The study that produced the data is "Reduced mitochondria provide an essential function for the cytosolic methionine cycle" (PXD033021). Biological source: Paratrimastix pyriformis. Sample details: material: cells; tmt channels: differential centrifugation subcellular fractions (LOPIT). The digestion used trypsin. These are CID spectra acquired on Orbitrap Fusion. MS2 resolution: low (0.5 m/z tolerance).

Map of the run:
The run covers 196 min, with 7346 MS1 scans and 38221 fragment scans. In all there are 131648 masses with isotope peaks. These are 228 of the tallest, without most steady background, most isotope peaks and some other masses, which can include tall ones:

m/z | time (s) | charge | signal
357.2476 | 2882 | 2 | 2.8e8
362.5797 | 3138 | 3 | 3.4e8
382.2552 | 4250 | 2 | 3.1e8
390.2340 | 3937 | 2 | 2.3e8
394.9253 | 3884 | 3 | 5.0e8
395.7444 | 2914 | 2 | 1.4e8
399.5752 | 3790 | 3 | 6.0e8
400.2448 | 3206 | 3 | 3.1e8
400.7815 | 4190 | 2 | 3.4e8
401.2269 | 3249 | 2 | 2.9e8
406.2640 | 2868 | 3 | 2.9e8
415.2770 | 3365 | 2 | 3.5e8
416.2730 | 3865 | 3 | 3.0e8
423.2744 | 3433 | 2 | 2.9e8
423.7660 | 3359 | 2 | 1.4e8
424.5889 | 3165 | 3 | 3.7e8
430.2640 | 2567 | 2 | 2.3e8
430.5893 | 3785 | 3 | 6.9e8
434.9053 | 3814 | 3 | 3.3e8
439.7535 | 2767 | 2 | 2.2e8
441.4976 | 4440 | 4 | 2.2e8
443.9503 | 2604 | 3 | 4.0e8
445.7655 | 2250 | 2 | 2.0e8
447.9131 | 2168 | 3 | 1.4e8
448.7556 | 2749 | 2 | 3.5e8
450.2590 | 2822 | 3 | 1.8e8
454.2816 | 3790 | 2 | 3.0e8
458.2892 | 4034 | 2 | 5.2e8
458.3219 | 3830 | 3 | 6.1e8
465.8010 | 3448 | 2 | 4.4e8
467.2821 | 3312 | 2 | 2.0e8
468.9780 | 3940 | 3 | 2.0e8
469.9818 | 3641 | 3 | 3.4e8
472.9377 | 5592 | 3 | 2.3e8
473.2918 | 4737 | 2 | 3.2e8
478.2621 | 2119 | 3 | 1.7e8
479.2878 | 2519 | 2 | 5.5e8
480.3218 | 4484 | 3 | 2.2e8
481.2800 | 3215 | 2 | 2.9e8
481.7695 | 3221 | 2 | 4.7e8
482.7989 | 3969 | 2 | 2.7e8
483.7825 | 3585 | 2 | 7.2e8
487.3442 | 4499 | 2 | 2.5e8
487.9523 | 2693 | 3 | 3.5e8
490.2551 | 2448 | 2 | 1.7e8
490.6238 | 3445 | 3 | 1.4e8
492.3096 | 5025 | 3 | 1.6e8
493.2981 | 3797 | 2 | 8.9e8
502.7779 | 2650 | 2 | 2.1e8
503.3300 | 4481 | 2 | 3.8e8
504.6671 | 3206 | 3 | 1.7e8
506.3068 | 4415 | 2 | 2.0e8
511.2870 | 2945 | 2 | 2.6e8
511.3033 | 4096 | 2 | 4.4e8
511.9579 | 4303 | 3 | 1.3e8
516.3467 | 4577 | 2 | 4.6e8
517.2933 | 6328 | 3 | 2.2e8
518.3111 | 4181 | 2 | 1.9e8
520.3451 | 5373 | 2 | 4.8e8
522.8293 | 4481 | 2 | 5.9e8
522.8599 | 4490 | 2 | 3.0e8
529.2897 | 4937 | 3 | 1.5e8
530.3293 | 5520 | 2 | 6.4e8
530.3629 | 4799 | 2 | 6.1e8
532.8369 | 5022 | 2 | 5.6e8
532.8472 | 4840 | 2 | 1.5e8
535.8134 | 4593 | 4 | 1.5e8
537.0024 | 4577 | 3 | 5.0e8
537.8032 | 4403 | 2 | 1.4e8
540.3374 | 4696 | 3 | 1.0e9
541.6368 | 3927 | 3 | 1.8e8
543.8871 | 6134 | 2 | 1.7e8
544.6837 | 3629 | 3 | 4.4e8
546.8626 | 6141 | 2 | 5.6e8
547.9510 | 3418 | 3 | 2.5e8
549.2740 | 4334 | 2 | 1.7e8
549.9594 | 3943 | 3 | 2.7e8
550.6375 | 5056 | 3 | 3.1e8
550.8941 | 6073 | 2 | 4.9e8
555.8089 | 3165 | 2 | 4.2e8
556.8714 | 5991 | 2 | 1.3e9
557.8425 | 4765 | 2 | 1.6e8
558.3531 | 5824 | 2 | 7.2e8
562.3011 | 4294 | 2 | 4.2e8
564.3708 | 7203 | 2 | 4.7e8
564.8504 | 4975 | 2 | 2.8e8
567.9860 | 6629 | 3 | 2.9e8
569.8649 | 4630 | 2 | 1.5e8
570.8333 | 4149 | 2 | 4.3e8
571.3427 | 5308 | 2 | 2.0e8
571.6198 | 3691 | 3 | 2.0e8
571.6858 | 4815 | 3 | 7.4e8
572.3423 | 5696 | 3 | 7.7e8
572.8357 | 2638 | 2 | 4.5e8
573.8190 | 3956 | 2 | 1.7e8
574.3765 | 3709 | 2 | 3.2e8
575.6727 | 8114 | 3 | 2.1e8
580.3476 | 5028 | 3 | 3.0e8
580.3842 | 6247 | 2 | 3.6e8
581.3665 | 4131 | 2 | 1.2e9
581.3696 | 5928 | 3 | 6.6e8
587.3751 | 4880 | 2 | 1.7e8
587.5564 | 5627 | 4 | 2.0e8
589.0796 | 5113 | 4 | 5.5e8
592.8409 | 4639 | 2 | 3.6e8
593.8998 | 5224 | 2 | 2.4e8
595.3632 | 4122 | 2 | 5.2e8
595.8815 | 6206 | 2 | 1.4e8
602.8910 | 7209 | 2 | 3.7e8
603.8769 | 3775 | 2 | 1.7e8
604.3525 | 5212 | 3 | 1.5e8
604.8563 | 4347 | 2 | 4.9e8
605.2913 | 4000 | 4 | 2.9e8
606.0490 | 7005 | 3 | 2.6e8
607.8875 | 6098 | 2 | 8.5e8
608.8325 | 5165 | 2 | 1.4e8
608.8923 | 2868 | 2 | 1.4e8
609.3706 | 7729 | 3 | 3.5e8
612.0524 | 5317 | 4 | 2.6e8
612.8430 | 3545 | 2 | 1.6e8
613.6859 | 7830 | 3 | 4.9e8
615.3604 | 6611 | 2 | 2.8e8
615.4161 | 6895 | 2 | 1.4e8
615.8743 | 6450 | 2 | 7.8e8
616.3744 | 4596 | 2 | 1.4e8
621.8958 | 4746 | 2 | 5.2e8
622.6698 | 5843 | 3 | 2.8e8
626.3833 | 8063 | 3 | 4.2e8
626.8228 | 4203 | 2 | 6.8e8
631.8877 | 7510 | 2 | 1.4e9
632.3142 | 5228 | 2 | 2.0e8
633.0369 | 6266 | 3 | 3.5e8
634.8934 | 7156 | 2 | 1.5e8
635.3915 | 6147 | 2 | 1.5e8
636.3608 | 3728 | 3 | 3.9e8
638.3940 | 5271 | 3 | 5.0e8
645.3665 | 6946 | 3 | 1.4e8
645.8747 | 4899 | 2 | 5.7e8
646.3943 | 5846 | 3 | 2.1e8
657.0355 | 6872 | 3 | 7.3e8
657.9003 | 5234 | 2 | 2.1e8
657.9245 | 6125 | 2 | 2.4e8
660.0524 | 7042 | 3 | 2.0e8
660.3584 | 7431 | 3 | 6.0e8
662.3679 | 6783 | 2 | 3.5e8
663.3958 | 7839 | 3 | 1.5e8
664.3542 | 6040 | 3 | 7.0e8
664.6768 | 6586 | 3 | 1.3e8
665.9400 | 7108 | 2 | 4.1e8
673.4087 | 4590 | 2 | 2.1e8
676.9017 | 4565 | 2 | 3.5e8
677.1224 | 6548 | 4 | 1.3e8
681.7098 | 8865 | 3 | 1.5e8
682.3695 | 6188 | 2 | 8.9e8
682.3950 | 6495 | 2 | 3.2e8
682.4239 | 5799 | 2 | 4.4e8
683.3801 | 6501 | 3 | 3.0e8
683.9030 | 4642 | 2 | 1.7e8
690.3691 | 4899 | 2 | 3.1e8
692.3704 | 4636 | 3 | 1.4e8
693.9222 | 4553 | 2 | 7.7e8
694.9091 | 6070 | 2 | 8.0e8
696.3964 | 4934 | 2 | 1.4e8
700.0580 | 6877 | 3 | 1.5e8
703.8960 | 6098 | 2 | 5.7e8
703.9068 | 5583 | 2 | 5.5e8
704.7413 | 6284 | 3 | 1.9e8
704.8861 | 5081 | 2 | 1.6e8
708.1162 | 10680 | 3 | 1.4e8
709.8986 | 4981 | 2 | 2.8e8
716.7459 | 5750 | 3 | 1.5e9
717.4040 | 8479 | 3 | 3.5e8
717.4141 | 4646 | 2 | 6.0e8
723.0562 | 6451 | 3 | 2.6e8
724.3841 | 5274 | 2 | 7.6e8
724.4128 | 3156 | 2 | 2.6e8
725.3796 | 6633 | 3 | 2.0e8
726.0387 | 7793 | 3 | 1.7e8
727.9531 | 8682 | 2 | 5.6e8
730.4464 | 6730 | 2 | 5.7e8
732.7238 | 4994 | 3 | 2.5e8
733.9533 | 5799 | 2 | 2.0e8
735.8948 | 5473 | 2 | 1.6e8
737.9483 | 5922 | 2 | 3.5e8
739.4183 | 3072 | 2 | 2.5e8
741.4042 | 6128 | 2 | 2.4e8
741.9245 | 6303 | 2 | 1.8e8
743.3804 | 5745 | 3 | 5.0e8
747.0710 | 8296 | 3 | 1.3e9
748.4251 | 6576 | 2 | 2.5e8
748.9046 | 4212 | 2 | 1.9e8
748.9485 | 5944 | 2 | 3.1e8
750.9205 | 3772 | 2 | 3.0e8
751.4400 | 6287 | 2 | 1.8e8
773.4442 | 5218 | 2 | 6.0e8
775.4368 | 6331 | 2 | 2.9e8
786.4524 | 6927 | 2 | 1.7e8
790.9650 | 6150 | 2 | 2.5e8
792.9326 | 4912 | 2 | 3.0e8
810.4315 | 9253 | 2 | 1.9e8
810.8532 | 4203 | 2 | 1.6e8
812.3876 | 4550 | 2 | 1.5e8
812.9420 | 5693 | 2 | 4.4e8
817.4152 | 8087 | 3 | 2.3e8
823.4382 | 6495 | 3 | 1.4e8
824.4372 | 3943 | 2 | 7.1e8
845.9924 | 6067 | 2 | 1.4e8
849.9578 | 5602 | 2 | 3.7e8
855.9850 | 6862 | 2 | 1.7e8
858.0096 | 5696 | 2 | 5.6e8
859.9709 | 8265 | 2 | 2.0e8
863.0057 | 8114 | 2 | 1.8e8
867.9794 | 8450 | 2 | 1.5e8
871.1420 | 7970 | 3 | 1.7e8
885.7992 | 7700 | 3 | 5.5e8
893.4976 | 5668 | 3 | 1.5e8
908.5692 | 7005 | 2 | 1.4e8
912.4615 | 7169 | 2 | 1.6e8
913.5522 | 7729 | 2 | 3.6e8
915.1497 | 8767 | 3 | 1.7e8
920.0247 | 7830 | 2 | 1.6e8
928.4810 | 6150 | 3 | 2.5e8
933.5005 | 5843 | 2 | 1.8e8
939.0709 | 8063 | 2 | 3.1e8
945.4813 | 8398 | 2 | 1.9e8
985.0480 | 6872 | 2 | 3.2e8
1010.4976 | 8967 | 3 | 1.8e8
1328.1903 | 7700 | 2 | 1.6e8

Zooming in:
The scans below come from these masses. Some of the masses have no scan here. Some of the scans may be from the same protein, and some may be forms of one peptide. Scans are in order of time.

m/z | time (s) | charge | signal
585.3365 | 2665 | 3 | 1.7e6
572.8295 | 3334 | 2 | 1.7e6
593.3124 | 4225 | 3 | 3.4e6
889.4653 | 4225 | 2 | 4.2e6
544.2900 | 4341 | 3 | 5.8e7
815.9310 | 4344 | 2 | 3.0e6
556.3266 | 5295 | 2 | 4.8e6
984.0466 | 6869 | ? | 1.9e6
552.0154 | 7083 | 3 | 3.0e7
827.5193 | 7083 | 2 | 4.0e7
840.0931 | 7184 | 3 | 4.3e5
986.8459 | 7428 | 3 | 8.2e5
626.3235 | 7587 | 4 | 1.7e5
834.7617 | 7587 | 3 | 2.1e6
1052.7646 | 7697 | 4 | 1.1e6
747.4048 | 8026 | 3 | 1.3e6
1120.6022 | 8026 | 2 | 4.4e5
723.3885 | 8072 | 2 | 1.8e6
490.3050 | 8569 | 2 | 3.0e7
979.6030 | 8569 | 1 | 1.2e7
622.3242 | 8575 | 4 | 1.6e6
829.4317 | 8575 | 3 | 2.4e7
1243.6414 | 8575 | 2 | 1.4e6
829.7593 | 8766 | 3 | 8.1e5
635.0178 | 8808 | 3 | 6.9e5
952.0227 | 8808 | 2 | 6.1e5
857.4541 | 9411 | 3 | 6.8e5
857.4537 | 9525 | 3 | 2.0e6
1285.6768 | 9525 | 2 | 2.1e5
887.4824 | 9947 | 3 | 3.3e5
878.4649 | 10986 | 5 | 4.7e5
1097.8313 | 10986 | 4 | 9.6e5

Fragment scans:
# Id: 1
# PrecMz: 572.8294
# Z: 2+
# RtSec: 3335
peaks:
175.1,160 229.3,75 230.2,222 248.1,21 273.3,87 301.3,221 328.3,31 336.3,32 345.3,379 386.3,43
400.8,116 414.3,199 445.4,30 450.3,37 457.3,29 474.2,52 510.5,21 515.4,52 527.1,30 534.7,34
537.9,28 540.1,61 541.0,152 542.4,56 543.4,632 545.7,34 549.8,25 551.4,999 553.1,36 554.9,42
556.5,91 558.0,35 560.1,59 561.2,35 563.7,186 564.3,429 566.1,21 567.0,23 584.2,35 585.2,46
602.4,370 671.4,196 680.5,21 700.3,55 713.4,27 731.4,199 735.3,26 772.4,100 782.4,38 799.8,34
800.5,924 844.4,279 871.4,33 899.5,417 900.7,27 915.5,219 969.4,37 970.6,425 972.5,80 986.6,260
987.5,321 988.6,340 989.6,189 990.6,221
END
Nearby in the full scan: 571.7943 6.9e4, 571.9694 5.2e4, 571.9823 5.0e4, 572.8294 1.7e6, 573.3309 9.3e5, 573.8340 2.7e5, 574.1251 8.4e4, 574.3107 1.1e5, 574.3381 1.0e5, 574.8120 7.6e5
Interpretation: [TMT6plex]-ALEQEVAR
Estimated probability: 99%
Protein: VPS37 C-terminal domain-containing protein (PAPYR_3796, A0ABQ8ULK5)
Explained peaks: 175.1 -> y_1, 273.3 -> a_1, 301.3 -> b_1, 328.3 -> y_3-NH3, 345.3 -> y_3, 386.3 -> a_2, 414.3 -> b_2, 457.3 -> y_4-NH3, 515.4 -> a_3, 543.4 -> b_3, 564.3 -> p-H2O 2+, 602.4 -> y_5, 671.4 -> b_4, 713.4 -> y_6-H2O, 731.4 -> y_6, 772.4 -> a_5, 782.4 -> b_5-H2O, 800.5 -> b_5, 844.4 -> y_7, 899.5 -> b_6, 970.6 -> b_7

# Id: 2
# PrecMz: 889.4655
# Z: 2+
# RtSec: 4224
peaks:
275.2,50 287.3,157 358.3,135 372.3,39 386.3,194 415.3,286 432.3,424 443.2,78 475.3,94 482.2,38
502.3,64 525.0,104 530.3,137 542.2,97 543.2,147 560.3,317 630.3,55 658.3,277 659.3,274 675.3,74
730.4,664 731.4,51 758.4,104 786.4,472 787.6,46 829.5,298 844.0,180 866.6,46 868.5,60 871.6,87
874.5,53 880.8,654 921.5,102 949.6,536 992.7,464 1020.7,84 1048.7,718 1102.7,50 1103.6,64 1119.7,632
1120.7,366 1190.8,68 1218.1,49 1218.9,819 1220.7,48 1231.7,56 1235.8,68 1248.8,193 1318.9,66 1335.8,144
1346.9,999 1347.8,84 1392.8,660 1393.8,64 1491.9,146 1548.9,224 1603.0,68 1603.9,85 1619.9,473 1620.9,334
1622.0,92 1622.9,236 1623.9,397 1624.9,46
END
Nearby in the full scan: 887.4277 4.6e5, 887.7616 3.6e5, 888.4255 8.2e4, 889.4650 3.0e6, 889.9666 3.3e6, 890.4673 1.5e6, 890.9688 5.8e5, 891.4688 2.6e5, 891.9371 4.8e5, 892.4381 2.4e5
Interpretation: [TMT6plex]-GVGSQQYVAVQPC[Carbamidomethyl]R
Estimated probability: 99%
Protein: DOMON domain-containing protein (PAPYR_83, A0ABQ8UWN4)
Explained peaks: 287.3 -> b_1, 358.3 -> a_2, 386.3 -> b_2, 432.3 -> y_3, 443.2 -> b_3, 502.3 -> a_4, 530.3 -> b_4, 542.2 -> y_4-H2O, 543.2 -> y_4-NH3, 560.3 -> y_4, 630.3 -> a_5, 658.3 -> b_5, 730.4 -> y_6, 731.4 -> y_6 M+1, 758.4 -> a_6, 786.4 -> b_6, 787.6 -> b_6 M+1, 829.5 -> y_7, 880.8 -> p-H2O 2+, 921.5 -> a_7, 949.6 -> b_7, 992.7 -> y_8, 1020.7 -> a_8, 1048.7 -> b_8, 1103.6 -> y_9-NH3, 1119.7 -> b_9, 1120.7 -> y_9, 1190.8 -> a_10, 1218.9 -> b_10, 1231.7 -> y_10-NH3, 1248.8 -> y_10, 1335.8 -> y_11, 1346.9 -> b_11, 1347.8 -> b_11 M+1, 1392.8 -> y_12, 1393.8 -> y_12 M+1, 1491.9 -> y_13, 1603.9 -> b_13

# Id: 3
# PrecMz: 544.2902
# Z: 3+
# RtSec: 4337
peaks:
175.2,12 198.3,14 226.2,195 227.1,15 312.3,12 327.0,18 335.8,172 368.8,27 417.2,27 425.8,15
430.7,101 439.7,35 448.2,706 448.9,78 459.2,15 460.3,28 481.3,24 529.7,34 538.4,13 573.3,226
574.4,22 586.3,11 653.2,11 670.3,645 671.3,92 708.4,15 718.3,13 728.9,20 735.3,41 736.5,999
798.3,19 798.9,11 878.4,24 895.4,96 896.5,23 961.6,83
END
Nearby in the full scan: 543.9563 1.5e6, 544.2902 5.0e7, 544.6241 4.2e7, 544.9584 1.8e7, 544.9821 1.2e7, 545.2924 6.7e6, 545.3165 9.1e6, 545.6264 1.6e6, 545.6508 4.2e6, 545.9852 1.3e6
Interpretation: [TMT6plex]-TELYPQPNFHR
Estimated probability: 99%
Protein: DOMON domain-containing protein (PAPYR_83, A0ABQ8UWN4)
Explained peaks: 335.8 -> y_5 2+, 368.8 -> b_4 2+, 417.2 -> b_5 2+, 448.2 -> y_7 2+, 460.3 -> b_2, 481.3 -> b_6 2+, 573.3 -> y_4 or b_3, 670.3 -> y_5, 671.3 -> y_5 M+1, 736.5 -> b_4, 878.4 -> y_7-NH3, 895.4 -> y_7, 896.5 -> y_7 M+1, 961.6 -> b_6

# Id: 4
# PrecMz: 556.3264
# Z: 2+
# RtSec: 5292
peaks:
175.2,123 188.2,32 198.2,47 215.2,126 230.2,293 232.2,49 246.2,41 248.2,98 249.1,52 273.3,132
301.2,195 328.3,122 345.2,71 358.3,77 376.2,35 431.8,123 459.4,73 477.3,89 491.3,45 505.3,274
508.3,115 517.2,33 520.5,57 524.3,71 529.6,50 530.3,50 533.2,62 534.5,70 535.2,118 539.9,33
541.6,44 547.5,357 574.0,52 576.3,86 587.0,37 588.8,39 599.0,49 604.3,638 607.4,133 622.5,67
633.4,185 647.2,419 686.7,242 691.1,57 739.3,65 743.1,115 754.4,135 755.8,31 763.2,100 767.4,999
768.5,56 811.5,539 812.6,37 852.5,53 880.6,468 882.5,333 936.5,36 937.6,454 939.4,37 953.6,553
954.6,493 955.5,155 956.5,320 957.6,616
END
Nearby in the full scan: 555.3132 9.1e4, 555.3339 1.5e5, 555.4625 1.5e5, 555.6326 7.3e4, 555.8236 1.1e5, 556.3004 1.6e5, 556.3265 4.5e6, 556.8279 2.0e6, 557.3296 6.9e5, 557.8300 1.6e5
Interpretation: [TMT6plex]-AGFVYIGR
Estimated probability: 99%
Protein: DOMON domain-containing protein (PAPYR_83, A0ABQ8UWN4)
Explained peaks: 175.2 -> y_1, 215.2 -> y_2-NH3, 232.2 -> y_2, 273.3 -> a_1, 301.2 -> b_1, 328.3 -> y_3-NH3, 345.2 -> y_3, 358.3 -> b_2, 477.3 -> a_3, 491.3 -> y_4-NH3, 505.3 -> b_3, 508.3 -> y_4, 547.5 -> p-H2O 2+, 604.3 -> b_4, 607.4 -> y_5, 754.4 -> y_6, 767.4 -> b_5, 768.5 -> b_5 M+1, 811.5 -> y_7, 812.6 -> y_7 M+1, 852.5 -> a_6, 880.6 -> b_6, 937.6 -> b_7

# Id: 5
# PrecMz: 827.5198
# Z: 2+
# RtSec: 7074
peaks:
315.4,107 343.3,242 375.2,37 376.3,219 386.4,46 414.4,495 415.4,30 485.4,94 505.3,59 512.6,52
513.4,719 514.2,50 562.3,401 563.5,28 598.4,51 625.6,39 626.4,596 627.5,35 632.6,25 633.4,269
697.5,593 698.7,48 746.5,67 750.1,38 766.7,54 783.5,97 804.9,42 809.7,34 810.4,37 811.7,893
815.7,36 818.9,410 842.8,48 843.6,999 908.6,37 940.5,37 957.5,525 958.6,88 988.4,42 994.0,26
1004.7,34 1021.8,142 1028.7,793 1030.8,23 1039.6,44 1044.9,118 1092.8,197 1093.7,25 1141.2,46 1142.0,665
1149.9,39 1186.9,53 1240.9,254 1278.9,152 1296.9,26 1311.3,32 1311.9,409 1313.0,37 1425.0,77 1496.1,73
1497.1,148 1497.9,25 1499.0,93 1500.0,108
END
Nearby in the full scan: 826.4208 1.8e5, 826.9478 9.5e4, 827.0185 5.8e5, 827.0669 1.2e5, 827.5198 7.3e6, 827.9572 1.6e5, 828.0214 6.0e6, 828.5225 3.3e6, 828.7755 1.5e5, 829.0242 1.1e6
Interpretation: [TMT6plex]-IAVIANPLAGEK[TMT6plex]
Estimated probability: 99%
Protein: H/ACA ribonucleoprotein complex subunit 2 (PAPYR_959, A0ABQ8UZV7)
Explained peaks: 315.4 -> a_1, 343.3 -> b_1, 376.3 -> y_1, 386.4 -> a_2, 414.4 -> b_2, 415.4 -> b_2 M+1, 485.4 -> a_3, 505.3 -> y_2, 513.4 -> b_3, 514.2 -> b_3 M+1, 562.3 -> y_3, 563.5 -> y_3 M+1, 598.4 -> a_4, 626.4 -> b_4, 627.5 -> b_4 M+1, 633.4 -> y_4, 697.5 -> b_5, 698.7 -> b_5 M+1, 746.5 -> y_5, 811.7 -> b_6, 818.9 -> p-H2O 2+, 843.6 -> y_6, 908.6 -> b_7, 957.5 -> y_7, 958.6 -> y_7 M+1, 1004.7 -> b_8-NH3, 1021.8 -> b_8, 1028.7 -> y_8, 1092.8 -> b_9, 1093.7 -> b_9 M+1, 1142.0 -> y_9, 1149.9 -> b_10, 1240.9 -> y_10, 1278.9 -> b_11, 1311.9 -> y_11, 1313.0 -> y_11 M+1

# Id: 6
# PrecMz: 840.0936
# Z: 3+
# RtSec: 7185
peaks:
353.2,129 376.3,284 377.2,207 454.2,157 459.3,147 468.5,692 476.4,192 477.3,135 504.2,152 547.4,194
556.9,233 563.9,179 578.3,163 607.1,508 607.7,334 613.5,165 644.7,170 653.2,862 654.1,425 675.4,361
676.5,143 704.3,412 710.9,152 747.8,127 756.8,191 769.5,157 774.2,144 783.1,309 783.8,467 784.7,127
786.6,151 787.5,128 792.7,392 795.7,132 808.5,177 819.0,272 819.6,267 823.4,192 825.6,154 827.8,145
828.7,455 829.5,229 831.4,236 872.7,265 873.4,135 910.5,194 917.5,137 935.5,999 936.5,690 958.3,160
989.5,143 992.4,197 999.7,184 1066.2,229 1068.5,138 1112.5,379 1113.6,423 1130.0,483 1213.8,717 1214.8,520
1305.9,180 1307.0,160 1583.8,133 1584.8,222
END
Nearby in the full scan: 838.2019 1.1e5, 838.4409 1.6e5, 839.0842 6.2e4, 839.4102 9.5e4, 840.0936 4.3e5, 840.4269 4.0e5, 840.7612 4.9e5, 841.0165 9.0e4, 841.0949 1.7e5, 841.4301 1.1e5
Interpretation: [TMT6plex]-M[Oxidation]TFQDMITPDSAPLM[Oxidation]TTK[TMT6plex]
Estimated probability: 85%
Runners-up: [TMT6plex]-MTFQDM[Oxidation]ITPDSAPLM[Oxidation]TTK[TMT6plex] (confidence 15%)
The fragments leave the site open.
Protein: DOMON domain-containing protein (PAPYR_83, A0ABQ8UWN4)
Explained peaks, assuming the first: 376.3 -> y_1, 459.3 -> y_2-H2O, 468.5 -> y_6 2+, 547.4 -> y_8 2+, 578.3 -> y_3, 653.2 -> y_10 2+, 704.3 -> y_11 2+ or b_10-H2O 2+, 747.8 -> b_11-H2O 2+, 756.8 -> b_11 2+, 792.7 -> b_12 2+, 917.5 -> y_6-H2O, 935.5 -> y_6, 936.5 -> y_6 M+1, 989.5 -> y_7-NH3, 1112.5 -> b_7, 1213.8 -> b_8, 1214.8 -> b_8 M+1, 1583.8 -> b_12

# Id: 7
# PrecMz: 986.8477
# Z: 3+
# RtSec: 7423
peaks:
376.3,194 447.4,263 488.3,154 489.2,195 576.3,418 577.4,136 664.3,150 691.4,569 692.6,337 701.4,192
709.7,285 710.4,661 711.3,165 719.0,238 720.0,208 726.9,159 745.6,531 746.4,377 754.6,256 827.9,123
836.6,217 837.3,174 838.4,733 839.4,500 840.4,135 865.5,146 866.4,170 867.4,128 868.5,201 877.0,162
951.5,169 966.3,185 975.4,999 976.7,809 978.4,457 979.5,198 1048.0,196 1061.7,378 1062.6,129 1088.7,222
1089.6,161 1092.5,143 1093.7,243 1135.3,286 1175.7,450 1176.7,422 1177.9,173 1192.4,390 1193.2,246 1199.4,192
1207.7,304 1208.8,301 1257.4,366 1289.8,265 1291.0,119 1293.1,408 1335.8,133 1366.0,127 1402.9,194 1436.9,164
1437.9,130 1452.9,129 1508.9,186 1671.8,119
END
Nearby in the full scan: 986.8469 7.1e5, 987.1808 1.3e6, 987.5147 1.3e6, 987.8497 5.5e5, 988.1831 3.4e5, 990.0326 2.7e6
Interpretation: [TMT6plex]-YGLTSNINDQTAYLSIHFDEAK[TMT6plex]
Estimated probability: 99%
Protein: DOMON domain-containing protein (PAPYR_83, A0ABQ8UWN4)
Explained peaks: 376.3 -> y_1, 447.4 -> y_2, 488.3 -> y_6 2+, 576.3 -> y_3, 577.4 -> y_3 M+1, 664.3 -> b_4, 691.4 -> y_4, 719.0 -> b_11 2+, 745.6 -> b_12-H2O 2+, 754.6 -> b_12 2+, 838.4 -> y_5, 839.4 -> y_5 M+1, 865.5 -> b_6, 975.4 -> y_6, 978.4 -> b_7, 979.5 -> b_7 M+1, 1048.0 -> y_16 2+, 1088.7 -> y_7, 1089.6 -> y_7 M+1, 1092.5 -> b_8, 1175.7 -> y_8, 1176.7 -> y_8 M+1, 1192.4 -> b_19 2+, 1207.7 -> b_9, 1335.8 -> b_10, 1436.9 -> b_11, 1437.9 -> b_11 M+1

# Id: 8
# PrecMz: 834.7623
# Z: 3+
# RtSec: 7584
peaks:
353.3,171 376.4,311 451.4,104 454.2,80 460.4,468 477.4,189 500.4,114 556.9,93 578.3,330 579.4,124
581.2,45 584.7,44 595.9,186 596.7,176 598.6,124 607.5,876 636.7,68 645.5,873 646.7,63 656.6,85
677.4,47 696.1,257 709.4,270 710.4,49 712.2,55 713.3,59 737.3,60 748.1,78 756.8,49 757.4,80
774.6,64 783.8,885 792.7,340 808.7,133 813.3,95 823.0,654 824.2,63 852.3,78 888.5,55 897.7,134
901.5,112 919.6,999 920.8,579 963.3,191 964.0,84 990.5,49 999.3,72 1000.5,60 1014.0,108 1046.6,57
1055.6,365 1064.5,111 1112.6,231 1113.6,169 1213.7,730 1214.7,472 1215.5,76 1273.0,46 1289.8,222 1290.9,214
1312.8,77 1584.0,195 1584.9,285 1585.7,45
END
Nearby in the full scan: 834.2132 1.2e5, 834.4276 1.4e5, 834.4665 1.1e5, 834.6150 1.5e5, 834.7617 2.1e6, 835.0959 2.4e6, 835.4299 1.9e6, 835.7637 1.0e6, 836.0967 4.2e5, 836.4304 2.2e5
Compared with scan 6, the neutral mass is about 15.99 Da lighter. The peaks in common include scan 6's b_7, b_8, b_11 2+, b_12, b_12 2+, y_1 and y_3. Moved by the same mass, divided by the ion's charge: scan 6's y_6 to 919.6, y_10 2+ to 645.5.
Interpretation: [TMT6plex]-MTFQDM[Oxidation]ITPDSAPLMTTK[TMT6plex]
Estimated probability: 85%
Runners-up: [TMT6plex]-M[Oxidation]TFQDMITPDSAPLMTTK[TMT6plex] (confidence 10%)
The fragments leave the site open.
Protein: DOMON domain-containing protein (PAPYR_83, A0ABQ8UWN4)
Explained peaks, assuming the first: 376.4 -> y_1, 460.4 -> y_6 2+ or y_2-NH3, 477.4 -> y_2, 500.4 -> b_6 2+, 556.9 -> b_7 2+, 578.3 -> y_3, 579.4 -> y_3 M+1, 607.5 -> b_8 2+, 645.5 -> y_10 2+, 696.1 -> y_11 2+, 709.4 -> y_4, 710.4 -> y_4 M+1, 713.3 -> b_10 2+, 737.3 -> b_4, 748.1 -> b_11-H2O 2+, 756.8 -> b_11 2+, 783.8 -> b_12-H2O 2+, 792.7 -> b_12 2+, 852.3 -> b_5, 888.5 -> b_14-H2O 2+, 897.7 -> b_14 2+, 919.6 -> y_6, 963.3 -> b_15 2+, 990.5 -> y_7, 1064.5 -> b_17 2+, 1112.6 -> b_7, 1113.6 -> b_7 M+1, 1213.7 -> b_8, 1214.7 -> b_8 M+1, 1289.8 -> y_10, 1290.9 -> y_10 M+1, 1584.0 -> b_12

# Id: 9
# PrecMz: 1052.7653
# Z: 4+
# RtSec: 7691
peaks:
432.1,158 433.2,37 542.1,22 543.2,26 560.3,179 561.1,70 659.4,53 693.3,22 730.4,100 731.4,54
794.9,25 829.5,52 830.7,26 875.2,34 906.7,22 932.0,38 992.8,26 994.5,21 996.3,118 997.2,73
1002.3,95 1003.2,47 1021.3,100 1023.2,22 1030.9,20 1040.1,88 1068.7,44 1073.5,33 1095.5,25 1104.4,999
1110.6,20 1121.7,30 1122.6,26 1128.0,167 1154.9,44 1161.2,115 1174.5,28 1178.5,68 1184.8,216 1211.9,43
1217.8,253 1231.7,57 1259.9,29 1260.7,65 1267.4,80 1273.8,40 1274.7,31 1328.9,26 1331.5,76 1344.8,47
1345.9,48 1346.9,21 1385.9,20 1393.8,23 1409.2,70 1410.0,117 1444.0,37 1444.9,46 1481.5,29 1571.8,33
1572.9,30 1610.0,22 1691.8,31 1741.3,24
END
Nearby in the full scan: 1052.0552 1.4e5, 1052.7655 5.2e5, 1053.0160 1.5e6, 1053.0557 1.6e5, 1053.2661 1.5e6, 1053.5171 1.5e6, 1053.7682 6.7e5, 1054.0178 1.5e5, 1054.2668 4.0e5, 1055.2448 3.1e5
Interpretation: [TMT6plex]-TIHPLDVYTN[Deamidated]GFC[Carbamidomethyl]LESGAPGTAQGVGSQQYVAVQPC[Carbamidomethyl]R
Estimated probability: 50%
Runners-up: [TMT6plex]-TIHPLDVYTNGFC[Carbamidomethyl]LESGAPGTAQGVGSQQ[Deamidated]YVAVQPC[Carbamidomethyl]R (confidence 20%); [TMT6plex]-TIHPLDVYTNGFC[Carbamidomethyl]LESGAPGTAQGVGSQ[Deamidated]QYVAVQPC[Carbamidomethyl]R (confidence 5%)
The fragments leave the site open.
Protein: DOMON domain-containing protein (PAPYR_83, A0ABQ8UWN4), if the peptide is right
Explained peaks, assuming the first: 432.1 -> y_3, 433.2 -> y_3 M+1, 560.3 -> y_4, 561.1 -> y_4 M+1, 659.4 -> y_5, 730.4 -> y_6, 731.4 -> y_6 M+1, 794.9 -> b_12 2+, 829.5 -> y_7, 830.7 -> y_7 M+1, 996.3 -> b_15 2+, 1002.3 -> y_19 2+, 1571.8 -> b_12-NH3, 1572.9 -> b_12-NH3 M+1

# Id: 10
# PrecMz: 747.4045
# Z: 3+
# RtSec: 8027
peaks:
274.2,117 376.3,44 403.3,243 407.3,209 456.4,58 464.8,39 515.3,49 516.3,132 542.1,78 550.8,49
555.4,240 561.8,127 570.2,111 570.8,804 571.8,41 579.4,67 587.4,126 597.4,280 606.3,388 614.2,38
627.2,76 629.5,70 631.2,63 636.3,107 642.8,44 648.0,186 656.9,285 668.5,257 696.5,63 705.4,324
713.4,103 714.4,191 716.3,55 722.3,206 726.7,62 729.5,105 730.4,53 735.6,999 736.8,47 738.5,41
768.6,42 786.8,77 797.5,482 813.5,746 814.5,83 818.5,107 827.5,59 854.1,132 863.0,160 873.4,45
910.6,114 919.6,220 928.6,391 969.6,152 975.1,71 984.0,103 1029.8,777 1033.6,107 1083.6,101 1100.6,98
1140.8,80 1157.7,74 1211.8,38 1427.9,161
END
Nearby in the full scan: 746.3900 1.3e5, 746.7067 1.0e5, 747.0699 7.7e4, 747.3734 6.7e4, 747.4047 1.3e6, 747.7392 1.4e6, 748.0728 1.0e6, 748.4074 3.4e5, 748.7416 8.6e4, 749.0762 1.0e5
Interpretation: [TMT6plex]-LLVLEDGNGATDPEALEVR
Estimated probability: 99%
Protein: DOMON domain-containing protein (PAPYR_83, A0ABQ8UWN4)
Explained peaks: 274.2 -> y_2, 403.3 -> y_3, 407.3 -> y_7 2+, 456.4 -> b_2, 464.8 -> y_8 2+, 515.3 -> y_9 2+, 516.3 -> y_4, 550.8 -> y_10 2+, 555.4 -> b_3, 561.8 -> b_9-H2O 2+, 570.8 -> b_9 2+, 579.4 -> y_11 2+, 587.4 -> y_5, 597.4 -> b_10-H2O 2+, 606.3 -> b_10 2+, 636.3 -> y_12 2+, 648.0 -> b_11-H2O 2+, 656.9 -> b_11 2+, 668.5 -> b_4, 705.4 -> b_12-H2O 2+, 713.4 -> y_14-H2O 2+, 714.4 -> b_12 2+, 716.3 -> y_6, 722.3 -> y_14 2+, 786.8 -> y_15 2+, 797.5 -> b_5, 813.5 -> y_7, 814.5 -> y_7 M+1, 818.5 -> b_14-H2O 2+, 827.5 -> b_14 2+, 854.1 -> b_15-H2O 2+, 863.0 -> b_15 2+, 910.6 -> b_16-H2O 2+ or y_8-H2O, 919.6 -> b_16 2+, 928.6 -> y_8, 969.6 -> b_7, 975.1 -> b_17-H2O 2+, 984.0 -> b_17 2+, 1029.8 -> y_9, 1033.6 -> b_18 2+, 1083.6 -> b_8, 1100.6 -> y_10, 1140.8 -> b_9, 1157.7 -> y_11, 1211.8 -> b_10, 1427.9 -> b_12

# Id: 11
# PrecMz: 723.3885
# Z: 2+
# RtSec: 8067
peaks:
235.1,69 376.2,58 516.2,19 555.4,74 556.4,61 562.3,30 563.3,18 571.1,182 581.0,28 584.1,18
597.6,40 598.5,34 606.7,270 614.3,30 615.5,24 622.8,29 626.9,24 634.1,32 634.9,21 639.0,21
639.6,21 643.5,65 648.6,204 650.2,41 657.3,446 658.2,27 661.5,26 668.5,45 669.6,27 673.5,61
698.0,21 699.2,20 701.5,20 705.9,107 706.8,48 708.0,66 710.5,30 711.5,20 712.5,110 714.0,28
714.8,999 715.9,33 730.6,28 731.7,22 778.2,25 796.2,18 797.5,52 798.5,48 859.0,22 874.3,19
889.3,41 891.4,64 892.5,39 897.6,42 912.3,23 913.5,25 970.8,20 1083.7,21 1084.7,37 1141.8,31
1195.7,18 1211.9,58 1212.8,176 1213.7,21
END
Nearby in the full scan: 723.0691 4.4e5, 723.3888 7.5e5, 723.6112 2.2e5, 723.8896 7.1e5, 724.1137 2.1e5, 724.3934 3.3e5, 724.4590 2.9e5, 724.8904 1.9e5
Compared with scan 10, the neutral mass is about 794.43 Da lighter. Recurring here: scan 10's b_3, b_4, b_5 and b_8. Shifted by that mass: that scan's y_9 to 235.1 (y_2 here).
Interpretation: [TMT6plex]-LLVLEDGNGATD
Estimated probability: 80%
Protein: DOMON domain-containing protein (PAPYR_83, A0ABQ8UWN4), if the peptide is right
Explained peaks: 235.1 -> y_2, 516.2 -> y_6-H2O, 555.4 -> b_3, 668.5 -> b_4, 714.8 -> p-H2O 2+, 797.5 -> b_5, 874.3 -> y_9-NH3, 891.4 -> y_9, 892.5 -> y_9 M+1, 1083.7 -> b_8

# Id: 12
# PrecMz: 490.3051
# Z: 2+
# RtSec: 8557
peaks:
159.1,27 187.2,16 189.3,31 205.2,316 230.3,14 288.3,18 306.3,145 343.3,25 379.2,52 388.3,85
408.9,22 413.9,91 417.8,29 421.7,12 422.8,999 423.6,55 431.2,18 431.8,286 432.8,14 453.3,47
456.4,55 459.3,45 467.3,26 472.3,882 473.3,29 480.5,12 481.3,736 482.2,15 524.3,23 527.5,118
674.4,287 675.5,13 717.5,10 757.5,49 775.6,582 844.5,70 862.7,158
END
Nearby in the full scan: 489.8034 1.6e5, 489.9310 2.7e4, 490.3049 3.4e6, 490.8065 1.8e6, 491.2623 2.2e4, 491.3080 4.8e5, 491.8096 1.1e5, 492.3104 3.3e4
Interpretation: [TMT6plex]-LIAFTSV
Estimated probability: 99%
Protein: DOMON domain-containing protein (PAPYR_83, A0ABQ8UWN4)
Explained peaks: 205.2 -> y_2, 306.3 -> y_3, 343.3 -> b_1, 453.3 -> y_4, 456.4 -> b_2, 481.3 -> p-H2O 2+, 524.3 -> y_5, 527.5 -> b_3, 674.4 -> b_4, 675.5 -> b_4 M+1, 757.5 -> b_5-H2O, 775.6 -> b_5, 844.5 -> b_6-H2O, 862.7 -> b_6

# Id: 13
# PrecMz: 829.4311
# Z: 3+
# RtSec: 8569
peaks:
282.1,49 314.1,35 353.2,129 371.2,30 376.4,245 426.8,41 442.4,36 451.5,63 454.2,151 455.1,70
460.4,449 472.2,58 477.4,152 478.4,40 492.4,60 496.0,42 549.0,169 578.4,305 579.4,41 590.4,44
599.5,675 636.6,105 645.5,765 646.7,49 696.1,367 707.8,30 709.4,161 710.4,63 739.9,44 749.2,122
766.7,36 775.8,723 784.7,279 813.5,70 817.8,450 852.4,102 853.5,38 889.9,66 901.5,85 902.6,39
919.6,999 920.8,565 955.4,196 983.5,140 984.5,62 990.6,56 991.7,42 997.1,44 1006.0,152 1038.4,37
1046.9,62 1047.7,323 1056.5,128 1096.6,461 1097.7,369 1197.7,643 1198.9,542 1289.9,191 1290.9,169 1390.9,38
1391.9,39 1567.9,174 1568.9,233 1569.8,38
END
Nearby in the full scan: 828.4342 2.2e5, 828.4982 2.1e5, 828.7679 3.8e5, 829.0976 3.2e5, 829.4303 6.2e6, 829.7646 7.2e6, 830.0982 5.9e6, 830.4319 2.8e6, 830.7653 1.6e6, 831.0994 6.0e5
Compared with scan 8, this peptide measures about 15.99 Da lighter. Shared peaks include scan 8's y_2, y_3, y_4, y_6, y_7, y_10, y_10 2+ and y_11 2+. Moved by the same mass, divided by the ion's charge: scan 8's b_7 to 1096.6, b_7 2+ to 549.0, b_8 to 1197.7, b_8 2+ to 599.5, b_11 2+ to 749.2.
Interpretation: [TMT6plex]-MTFQDMITPDSAPLMTTK[TMT6plex]
Estimated probability: 99%
Protein: DOMON domain-containing protein (PAPYR_83, A0ABQ8UWN4)
Explained peaks: 376.4 -> y_1, 460.4 -> y_6 2+ or y_2-NH3, 477.4 -> y_2, 478.4 -> y_2 M+1, 496.0 -> y_7 2+, 549.0 -> b_7 2+, 578.4 -> y_3, 579.4 -> y_3 M+1, 599.5 -> b_8 2+, 636.6 -> y_10-H2O 2+, 645.5 -> y_10 2+, 696.1 -> y_11 2+, 709.4 -> y_4, 710.4 -> y_4 M+1, 739.9 -> b_11-H2O 2+, 749.2 -> b_11 2+, 775.8 -> b_12-H2O 2+, 784.7 -> b_12 2+, 817.8 -> y_13 2+, 852.4 -> b_5, 853.5 -> b_5 M+1, 901.5 -> y_6-H2O, 919.6 -> y_6, 920.8 -> y_6 M+1, 955.4 -> b_15 2+ or a_6, 983.5 -> b_6, 984.5 -> b_6 M+1, 990.6 -> y_7, 991.7 -> y_7 M+1, 1056.5 -> b_17 2+, 1096.6 -> b_7, 1097.7 -> b_7 M+1, 1197.7 -> b_8, 1198.9 -> b_8 M+1, 1289.9 -> y_10, 1290.9 -> y_10 M+1, 1390.9 -> y_11, 1567.9 -> b_12

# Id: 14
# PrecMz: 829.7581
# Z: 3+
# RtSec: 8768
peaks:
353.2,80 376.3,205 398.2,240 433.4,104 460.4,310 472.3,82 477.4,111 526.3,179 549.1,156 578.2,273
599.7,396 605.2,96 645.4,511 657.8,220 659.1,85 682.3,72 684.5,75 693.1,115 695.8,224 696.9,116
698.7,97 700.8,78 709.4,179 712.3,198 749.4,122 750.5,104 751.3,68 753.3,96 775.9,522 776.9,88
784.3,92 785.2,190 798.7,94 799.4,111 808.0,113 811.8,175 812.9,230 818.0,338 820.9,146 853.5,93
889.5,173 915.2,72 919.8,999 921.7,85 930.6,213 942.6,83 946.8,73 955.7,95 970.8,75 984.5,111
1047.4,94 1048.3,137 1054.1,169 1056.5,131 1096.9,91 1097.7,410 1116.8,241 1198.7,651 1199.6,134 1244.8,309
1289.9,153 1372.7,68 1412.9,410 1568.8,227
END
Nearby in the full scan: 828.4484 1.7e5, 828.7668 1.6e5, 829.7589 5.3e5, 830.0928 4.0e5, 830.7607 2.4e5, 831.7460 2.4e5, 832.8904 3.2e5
Relative to scan 13, this peptide measures about 0.98 Da heavier. Recurring here: scan 13's y_1, y_2, y_3, y_4, y_6, y_10, y_10 2+ and y_13 2+.
Interpretation: [TMT6plex]-MTFQ[Deamidated]DMITPDSAPLMTTK[TMT6plex]
Estimated probability: 90%
Protein: DOMON domain-containing protein (PAPYR_83, A0ABQ8UWN4)
Explained peaks: 376.3 -> y_1, 460.4 -> y_6 2+ or y_2-NH3, 477.4 -> y_2, 578.2 -> y_3, 645.4 -> y_10 2+, 709.4 -> y_4, 749.4 -> b_11 2+, 775.9 -> b_12-H2O 2+, 785.2 -> b_12 2+, 818.0 -> y_13 2+, 853.5 -> b_5, 919.8 -> y_6, 946.8 -> b_15-H2O 2+, 955.7 -> b_15 2+, 984.5 -> b_6, 1056.5 -> b_17 2+, 1097.7 -> b_7, 1198.7 -> b_8, 1199.6 -> b_8 M+1, 1289.9 -> y_10, 1372.7 -> y_11-H2O, 1568.8 -> b_12

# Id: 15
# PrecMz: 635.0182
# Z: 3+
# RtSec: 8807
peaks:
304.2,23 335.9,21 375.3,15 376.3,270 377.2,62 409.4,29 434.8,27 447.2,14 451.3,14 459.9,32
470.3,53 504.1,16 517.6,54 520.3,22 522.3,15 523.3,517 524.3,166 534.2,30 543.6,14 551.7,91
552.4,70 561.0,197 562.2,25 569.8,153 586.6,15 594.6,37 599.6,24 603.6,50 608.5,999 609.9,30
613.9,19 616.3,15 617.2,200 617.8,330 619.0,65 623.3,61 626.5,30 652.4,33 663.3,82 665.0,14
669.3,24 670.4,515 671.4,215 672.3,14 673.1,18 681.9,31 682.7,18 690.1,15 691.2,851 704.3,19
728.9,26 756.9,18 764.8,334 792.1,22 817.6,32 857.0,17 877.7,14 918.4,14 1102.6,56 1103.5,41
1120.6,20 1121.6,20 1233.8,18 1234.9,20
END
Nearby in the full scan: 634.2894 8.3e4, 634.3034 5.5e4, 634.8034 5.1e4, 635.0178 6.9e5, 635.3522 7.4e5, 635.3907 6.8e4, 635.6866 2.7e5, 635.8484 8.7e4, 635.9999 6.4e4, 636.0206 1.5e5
Interpretation: [TMT6plex]-SSWNLTDSLFFK[TMT6plex]
Estimated probability: 99%
Protein: Proteasome activator subunit 4 (PAPYR_5487, A0ABQ8UJY1)
Explained peaks: 335.9 -> y_3 2+, 376.3 -> y_1, 377.2 -> y_1 M+1, 459.9 -> b_6 2+, 523.3 -> y_2, 524.3 -> y_2 M+1, 551.7 -> b_8-H2O 2+, 561.0 -> b_8 2+, 608.5 -> b_9-H2O 2+, 617.2 -> b_9 2+, 652.4 -> y_3-H2O, 670.4 -> y_3, 671.4 -> y_3 M+1, 681.9 -> b_10-H2O 2+, 691.2 -> b_10 2+, 764.8 -> b_11 2+, 817.6 -> b_5, 1102.6 -> b_8-H2O, 1120.6 -> b_8

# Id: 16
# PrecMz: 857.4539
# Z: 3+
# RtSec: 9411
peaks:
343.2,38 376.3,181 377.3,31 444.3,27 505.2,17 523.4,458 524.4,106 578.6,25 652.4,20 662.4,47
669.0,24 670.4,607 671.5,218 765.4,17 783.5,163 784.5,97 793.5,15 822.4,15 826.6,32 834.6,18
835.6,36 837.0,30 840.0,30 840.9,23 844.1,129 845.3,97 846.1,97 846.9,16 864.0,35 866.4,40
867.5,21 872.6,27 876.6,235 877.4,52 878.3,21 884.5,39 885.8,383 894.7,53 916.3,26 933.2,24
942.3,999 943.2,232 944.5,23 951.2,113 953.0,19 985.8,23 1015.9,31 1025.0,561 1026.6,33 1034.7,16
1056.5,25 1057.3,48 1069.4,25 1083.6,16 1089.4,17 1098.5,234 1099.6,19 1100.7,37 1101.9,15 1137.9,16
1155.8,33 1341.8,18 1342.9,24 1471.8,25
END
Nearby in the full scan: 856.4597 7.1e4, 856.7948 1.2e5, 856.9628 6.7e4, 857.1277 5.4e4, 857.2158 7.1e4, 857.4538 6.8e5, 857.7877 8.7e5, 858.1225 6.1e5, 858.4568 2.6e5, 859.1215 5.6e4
Interpretation: [TMT6plex]-LTPEPVSN[Deamidated]SWEDTTLFFK[TMT6plex]
Estimated probability: 65%
Protein: DOMON domain-containing protein (PAPYR_83, A0ABQ8UWN4), if the peptide is right
Explained peaks: 343.2 -> b_1, 376.3 -> y_1, 377.3 -> y_1 M+1, 444.3 -> b_2, 523.4 -> y_2, 524.4 -> y_2 M+1, 662.4 -> b_10-H2O 2+, 670.4 -> y_3 or b_4, 783.5 -> y_4, 784.5 -> y_4 M+1, 844.1 -> b_13 2+ or y_12-H2O 2+, 884.5 -> y_5, 885.8 -> b_14-H2O 2+, 894.7 -> b_14 2+, 942.3 -> b_15-H2O 2+ or y_14-H2O 2+, 951.2 -> y_14 2+ or b_15 2+, 1025.0 -> b_16 2+, 1098.5 -> b_17 2+, 1100.7 -> y_7, 1101.9 -> y_7 M+1

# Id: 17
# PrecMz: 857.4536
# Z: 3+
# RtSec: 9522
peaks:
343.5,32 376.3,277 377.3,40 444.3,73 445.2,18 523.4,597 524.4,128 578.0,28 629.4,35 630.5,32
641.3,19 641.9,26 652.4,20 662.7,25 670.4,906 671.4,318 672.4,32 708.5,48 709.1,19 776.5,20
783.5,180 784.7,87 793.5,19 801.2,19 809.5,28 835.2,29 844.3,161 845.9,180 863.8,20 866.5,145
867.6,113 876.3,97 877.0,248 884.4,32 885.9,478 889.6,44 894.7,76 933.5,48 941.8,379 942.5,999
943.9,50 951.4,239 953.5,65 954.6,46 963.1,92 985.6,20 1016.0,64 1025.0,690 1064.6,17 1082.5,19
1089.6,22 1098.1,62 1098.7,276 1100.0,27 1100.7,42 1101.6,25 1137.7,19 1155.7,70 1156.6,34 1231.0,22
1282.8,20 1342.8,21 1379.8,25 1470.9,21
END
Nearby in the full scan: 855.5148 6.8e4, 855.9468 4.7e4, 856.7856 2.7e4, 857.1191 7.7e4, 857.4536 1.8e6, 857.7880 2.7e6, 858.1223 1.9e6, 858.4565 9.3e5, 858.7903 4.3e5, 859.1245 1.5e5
Interpretation: [TMT6plex]-LTPEPVSN[Deamidated]SWEDTTLFFK[TMT6plex]
Estimated probability: 85%
Protein: DOMON domain-containing protein (PAPYR_83, A0ABQ8UWN4)
Explained peaks: 376.3 -> y_1, 377.3 -> y_1 M+1, 444.3 -> b_2, 445.2 -> b_2 M+1, 523.4 -> y_2, 524.4 -> y_2 M+1, 670.4 -> y_3 or b_4, 708.5 -> y_9 2+, 783.5 -> y_4, 784.7 -> y_4 M+1, 809.5 -> y_11 2+, 844.3 -> b_13 2+ or y_12-H2O 2+, 866.5 -> b_6, 884.4 -> y_5, 941.8 -> b_15-H2O 2+ or y_14-H2O 2+, 951.4 -> y_14 2+ or b_15 2+, 953.5 -> b_7, 954.6 -> b_7 M+1, 985.6 -> y_6, 1025.0 -> b_16 2+, 1098.1 -> b_17 2+, 1100.7 -> y_7, 1101.6 -> y_7 M+1, 1155.7 -> b_9, 1156.6 -> b_9 M+1

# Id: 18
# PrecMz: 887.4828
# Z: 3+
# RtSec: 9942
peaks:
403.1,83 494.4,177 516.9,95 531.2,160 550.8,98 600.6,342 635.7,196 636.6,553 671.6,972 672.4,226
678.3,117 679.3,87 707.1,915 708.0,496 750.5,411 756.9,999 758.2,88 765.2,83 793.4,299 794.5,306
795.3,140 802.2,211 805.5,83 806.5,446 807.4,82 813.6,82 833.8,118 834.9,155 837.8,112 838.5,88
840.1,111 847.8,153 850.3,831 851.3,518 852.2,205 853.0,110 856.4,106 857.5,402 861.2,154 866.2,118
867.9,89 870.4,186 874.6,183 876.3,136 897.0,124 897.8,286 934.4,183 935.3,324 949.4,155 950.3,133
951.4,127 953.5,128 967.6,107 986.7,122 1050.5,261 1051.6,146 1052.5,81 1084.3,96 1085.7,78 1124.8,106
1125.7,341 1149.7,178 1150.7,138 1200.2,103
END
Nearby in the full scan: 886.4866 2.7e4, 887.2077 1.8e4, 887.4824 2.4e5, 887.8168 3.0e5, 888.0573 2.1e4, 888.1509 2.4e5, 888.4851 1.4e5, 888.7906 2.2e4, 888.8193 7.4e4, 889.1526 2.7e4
Interpretation: [TMT6plex]-MTLGLGAIGGVAAAVVTVGDM[Oxidation]QDIR
Estimated probability: 90%
Protein: DOMON domain-containing protein (PAPYR_83, A0ABQ8UWN4)
Explained peaks: 403.1 -> y_3, 531.2 -> y_4, 671.6 -> b_13 2+, 678.3 -> y_5, 707.1 -> b_14 2+, 756.9 -> b_15 2+, 793.4 -> y_6, 806.5 -> b_16 2+, 837.8 -> y_17 2+, 850.3 -> y_7, 851.3 -> y_7 M+1, 949.4 -> y_8, 986.7 -> b_8, 1050.5 -> y_9, 1051.6 -> y_9 M+1, 1149.7 -> y_10

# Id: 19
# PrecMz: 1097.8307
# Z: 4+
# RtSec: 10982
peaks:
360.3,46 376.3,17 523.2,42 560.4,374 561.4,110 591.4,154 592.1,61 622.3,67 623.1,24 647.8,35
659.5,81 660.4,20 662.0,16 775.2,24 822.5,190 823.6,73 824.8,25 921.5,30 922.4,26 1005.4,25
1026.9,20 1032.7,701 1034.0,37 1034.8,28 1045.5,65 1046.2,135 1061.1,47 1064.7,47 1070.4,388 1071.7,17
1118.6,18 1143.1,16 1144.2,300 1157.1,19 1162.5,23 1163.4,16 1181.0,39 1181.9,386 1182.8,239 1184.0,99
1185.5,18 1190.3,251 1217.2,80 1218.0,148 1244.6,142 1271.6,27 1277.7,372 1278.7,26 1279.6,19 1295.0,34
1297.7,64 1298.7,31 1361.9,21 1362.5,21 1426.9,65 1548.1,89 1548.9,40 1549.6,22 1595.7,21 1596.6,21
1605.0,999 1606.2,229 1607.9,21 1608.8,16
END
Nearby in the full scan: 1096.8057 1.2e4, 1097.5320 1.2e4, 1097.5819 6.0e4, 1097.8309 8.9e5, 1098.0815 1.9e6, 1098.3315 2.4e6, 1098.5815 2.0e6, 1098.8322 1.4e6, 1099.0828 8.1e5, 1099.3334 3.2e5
Interpretation: [TMT6plex]-GLC[Carbamidomethyl]IIAGDISPIDVVSHIPVFC[Carbamidomethyl]EENEIPYVYVPSK[TMT6plex]
Estimated probability: 90%
Protein: H/ACA ribonucleoprotein complex subunit 2 (PAPYR_959, A0ABQ8UZV7)
Explained peaks: 376.3 -> y_1, 560.4 -> y_3 or b_3, 591.4 -> y_8 2+, 647.8 -> y_9 2+, 659.5 -> y_4, 660.4 -> y_4 M+1, 822.5 -> y_5, 823.6 -> y_5 M+1, 921.5 -> y_6, 1045.5 -> b_18 2+, 1181.9 -> y_8, 1182.8 -> y_8 M+1, 1217.2 -> b_21 2+, 1361.9 -> b_23 2+, 1548.1 -> b_26 2+

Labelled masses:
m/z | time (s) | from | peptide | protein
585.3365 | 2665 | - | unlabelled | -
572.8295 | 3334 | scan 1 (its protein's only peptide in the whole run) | [TMT6plex]-ALEQEVAR | VPS37 C-terminal domain-containing protein (A0ABQ8ULK5) (rests on one peptide)
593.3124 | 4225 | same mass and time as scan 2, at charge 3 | [TMT6plex]-GVGSQQYVAVQPC[Carbamidomethyl]R | DOMON domain-containing protein (A0ABQ8UWN4)
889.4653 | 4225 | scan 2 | [TMT6plex]-GVGSQQYVAVQPC[Carbamidomethyl]R | DOMON domain-containing protein (A0ABQ8UWN4)
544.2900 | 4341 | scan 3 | [TMT6plex]-TELYPQPNFHR | DOMON domain-containing protein (A0ABQ8UWN4)
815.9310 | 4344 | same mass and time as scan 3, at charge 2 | [TMT6plex]-TELYPQPNFHR | DOMON domain-containing protein (A0ABQ8UWN4)
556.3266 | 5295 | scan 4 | [TMT6plex]-AGFVYIGR | DOMON domain-containing protein (A0ABQ8UWN4)
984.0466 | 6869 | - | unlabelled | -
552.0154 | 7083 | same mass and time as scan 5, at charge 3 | [TMT6plex]-IAVIANPLAGEK[TMT6plex] | H/ACA ribonucleoprotein complex subunit 2 (A0ABQ8UZV7)
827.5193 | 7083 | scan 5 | [TMT6plex]-IAVIANPLAGEK[TMT6plex] | H/ACA ribonucleoprotein complex subunit 2 (A0ABQ8UZV7)
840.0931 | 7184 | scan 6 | [TMT6plex]-M[Oxidation]TFQDMITPDSAPLM[Oxidation]TTK[TMT6plex] (site uncertain) | DOMON domain-containing protein (A0ABQ8UWN4)
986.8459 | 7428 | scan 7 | [TMT6plex]-YGLTSNINDQTAYLSIHFDEAK[TMT6plex] | DOMON domain-containing protein (A0ABQ8UWN4)
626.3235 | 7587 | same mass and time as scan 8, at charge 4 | [TMT6plex]-MTFQDM[Oxidation]ITPDSAPLMTTK[TMT6plex] (site uncertain) | DOMON domain-containing protein (A0ABQ8UWN4)
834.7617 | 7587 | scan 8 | [TMT6plex]-MTFQDM[Oxidation]ITPDSAPLMTTK[TMT6plex] (site uncertain) | DOMON domain-containing protein (A0ABQ8UWN4)
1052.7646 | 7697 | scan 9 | [TMT6plex]-TIHPLDVYTN[Deamidated]GFC[Carbamidomethyl]LESGAPGTAQGVGSQQYVAVQPC[Carbamidomethyl]R (only a guess) | DOMON domain-containing protein (A0ABQ8UWN4), if the peptide is right
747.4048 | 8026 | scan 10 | [TMT6plex]-LLVLEDGNGATDPEALEVR | DOMON domain-containing protein (A0ABQ8UWN4)
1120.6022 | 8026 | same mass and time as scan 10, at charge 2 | [TMT6plex]-LLVLEDGNGATDPEALEVR | DOMON domain-containing protein (A0ABQ8UWN4)
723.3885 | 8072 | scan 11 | [TMT6plex]-LLVLEDGNGATD (uncertain) | DOMON domain-containing protein (A0ABQ8UWN4), if the peptide is right
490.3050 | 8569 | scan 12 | [TMT6plex]-LIAFTSV | DOMON domain-containing protein (A0ABQ8UWN4)
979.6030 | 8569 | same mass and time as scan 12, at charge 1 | [TMT6plex]-LIAFTSV | DOMON domain-containing protein (A0ABQ8UWN4)
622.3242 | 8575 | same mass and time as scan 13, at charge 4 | [TMT6plex]-MTFQDMITPDSAPLMTTK[TMT6plex] | DOMON domain-containing protein (A0ABQ8UWN4)
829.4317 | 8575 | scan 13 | [TMT6plex]-MTFQDMITPDSAPLMTTK[TMT6plex] | DOMON domain-containing protein (A0ABQ8UWN4)
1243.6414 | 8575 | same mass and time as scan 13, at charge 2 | [TMT6plex]-MTFQDMITPDSAPLMTTK[TMT6plex] | DOMON domain-containing protein (A0ABQ8UWN4)
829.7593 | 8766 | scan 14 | [TMT6plex]-MTFQ[Deamidated]DMITPDSAPLMTTK[TMT6plex] | DOMON domain-containing protein (A0ABQ8UWN4)
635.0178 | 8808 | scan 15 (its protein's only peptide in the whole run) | [TMT6plex]-SSWNLTDSLFFK[TMT6plex] | Proteasome activator subunit 4 (A0ABQ8UJY1) (rests on one peptide)
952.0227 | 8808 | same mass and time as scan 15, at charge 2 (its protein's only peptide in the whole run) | [TMT6plex]-SSWNLTDSLFFK[TMT6plex] | Proteasome activator subunit 4 (A0ABQ8UJY1) (rests on one peptide)
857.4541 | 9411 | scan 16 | [TMT6plex]-LTPEPVSN[Deamidated]SWEDTTLFFK[TMT6plex] (uncertain) | DOMON domain-containing protein (A0ABQ8UWN4), if the peptide is right
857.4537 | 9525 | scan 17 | [TMT6plex]-LTPEPVSN[Deamidated]SWEDTTLFFK[TMT6plex] | DOMON domain-containing protein (A0ABQ8UWN4)
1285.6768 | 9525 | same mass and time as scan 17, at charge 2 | [TMT6plex]-LTPEPVSN[Deamidated]SWEDTTLFFK[TMT6plex] | DOMON domain-containing protein (A0ABQ8UWN4)
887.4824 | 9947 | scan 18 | [TMT6plex]-MTLGLGAIGGVAAAVVTVGDM[Oxidation]QDIR | DOMON domain-containing protein (A0ABQ8UWN4)
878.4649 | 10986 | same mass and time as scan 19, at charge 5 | [TMT6plex]-GLC[Carbamidomethyl]IIAGDISPIDVVSHIPVFC[Carbamidomethyl]EENEIPYVYVPSK[TMT6plex] | H/ACA ribonucleoprotein complex subunit 2 (A0ABQ8UZV7)
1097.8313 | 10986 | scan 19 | [TMT6plex]-GLC[Carbamidomethyl]IIAGDISPIDVVSHIPVFC[Carbamidomethyl]EENEIPYVYVPSK[TMT6plex] | H/ACA ribonucleoprotein complex subunit 2 (A0ABQ8UZV7)

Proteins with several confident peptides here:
- Scans 2, 3, 4, 6, 7, 8, 10, 12, 13, 14, 17 and 18: 9 peptides of DOMON domain-containing protein (PAPYR_83, A0ABQ8UWN4). These scans cover residues 16-26, 50-63, 76-100, 103-124, 139-156, 166-210 and 272-278 of its 278 residues. Scans 9, 11 and 16 may belong here too.
- Scans 5 and 19: 2 peptides of H/ACA ribonucleoprotein complex subunit 2 (PAPYR_959, A0ABQ8UZV7). These scans cover residues 4-15 and 50-84 of its 132 residues.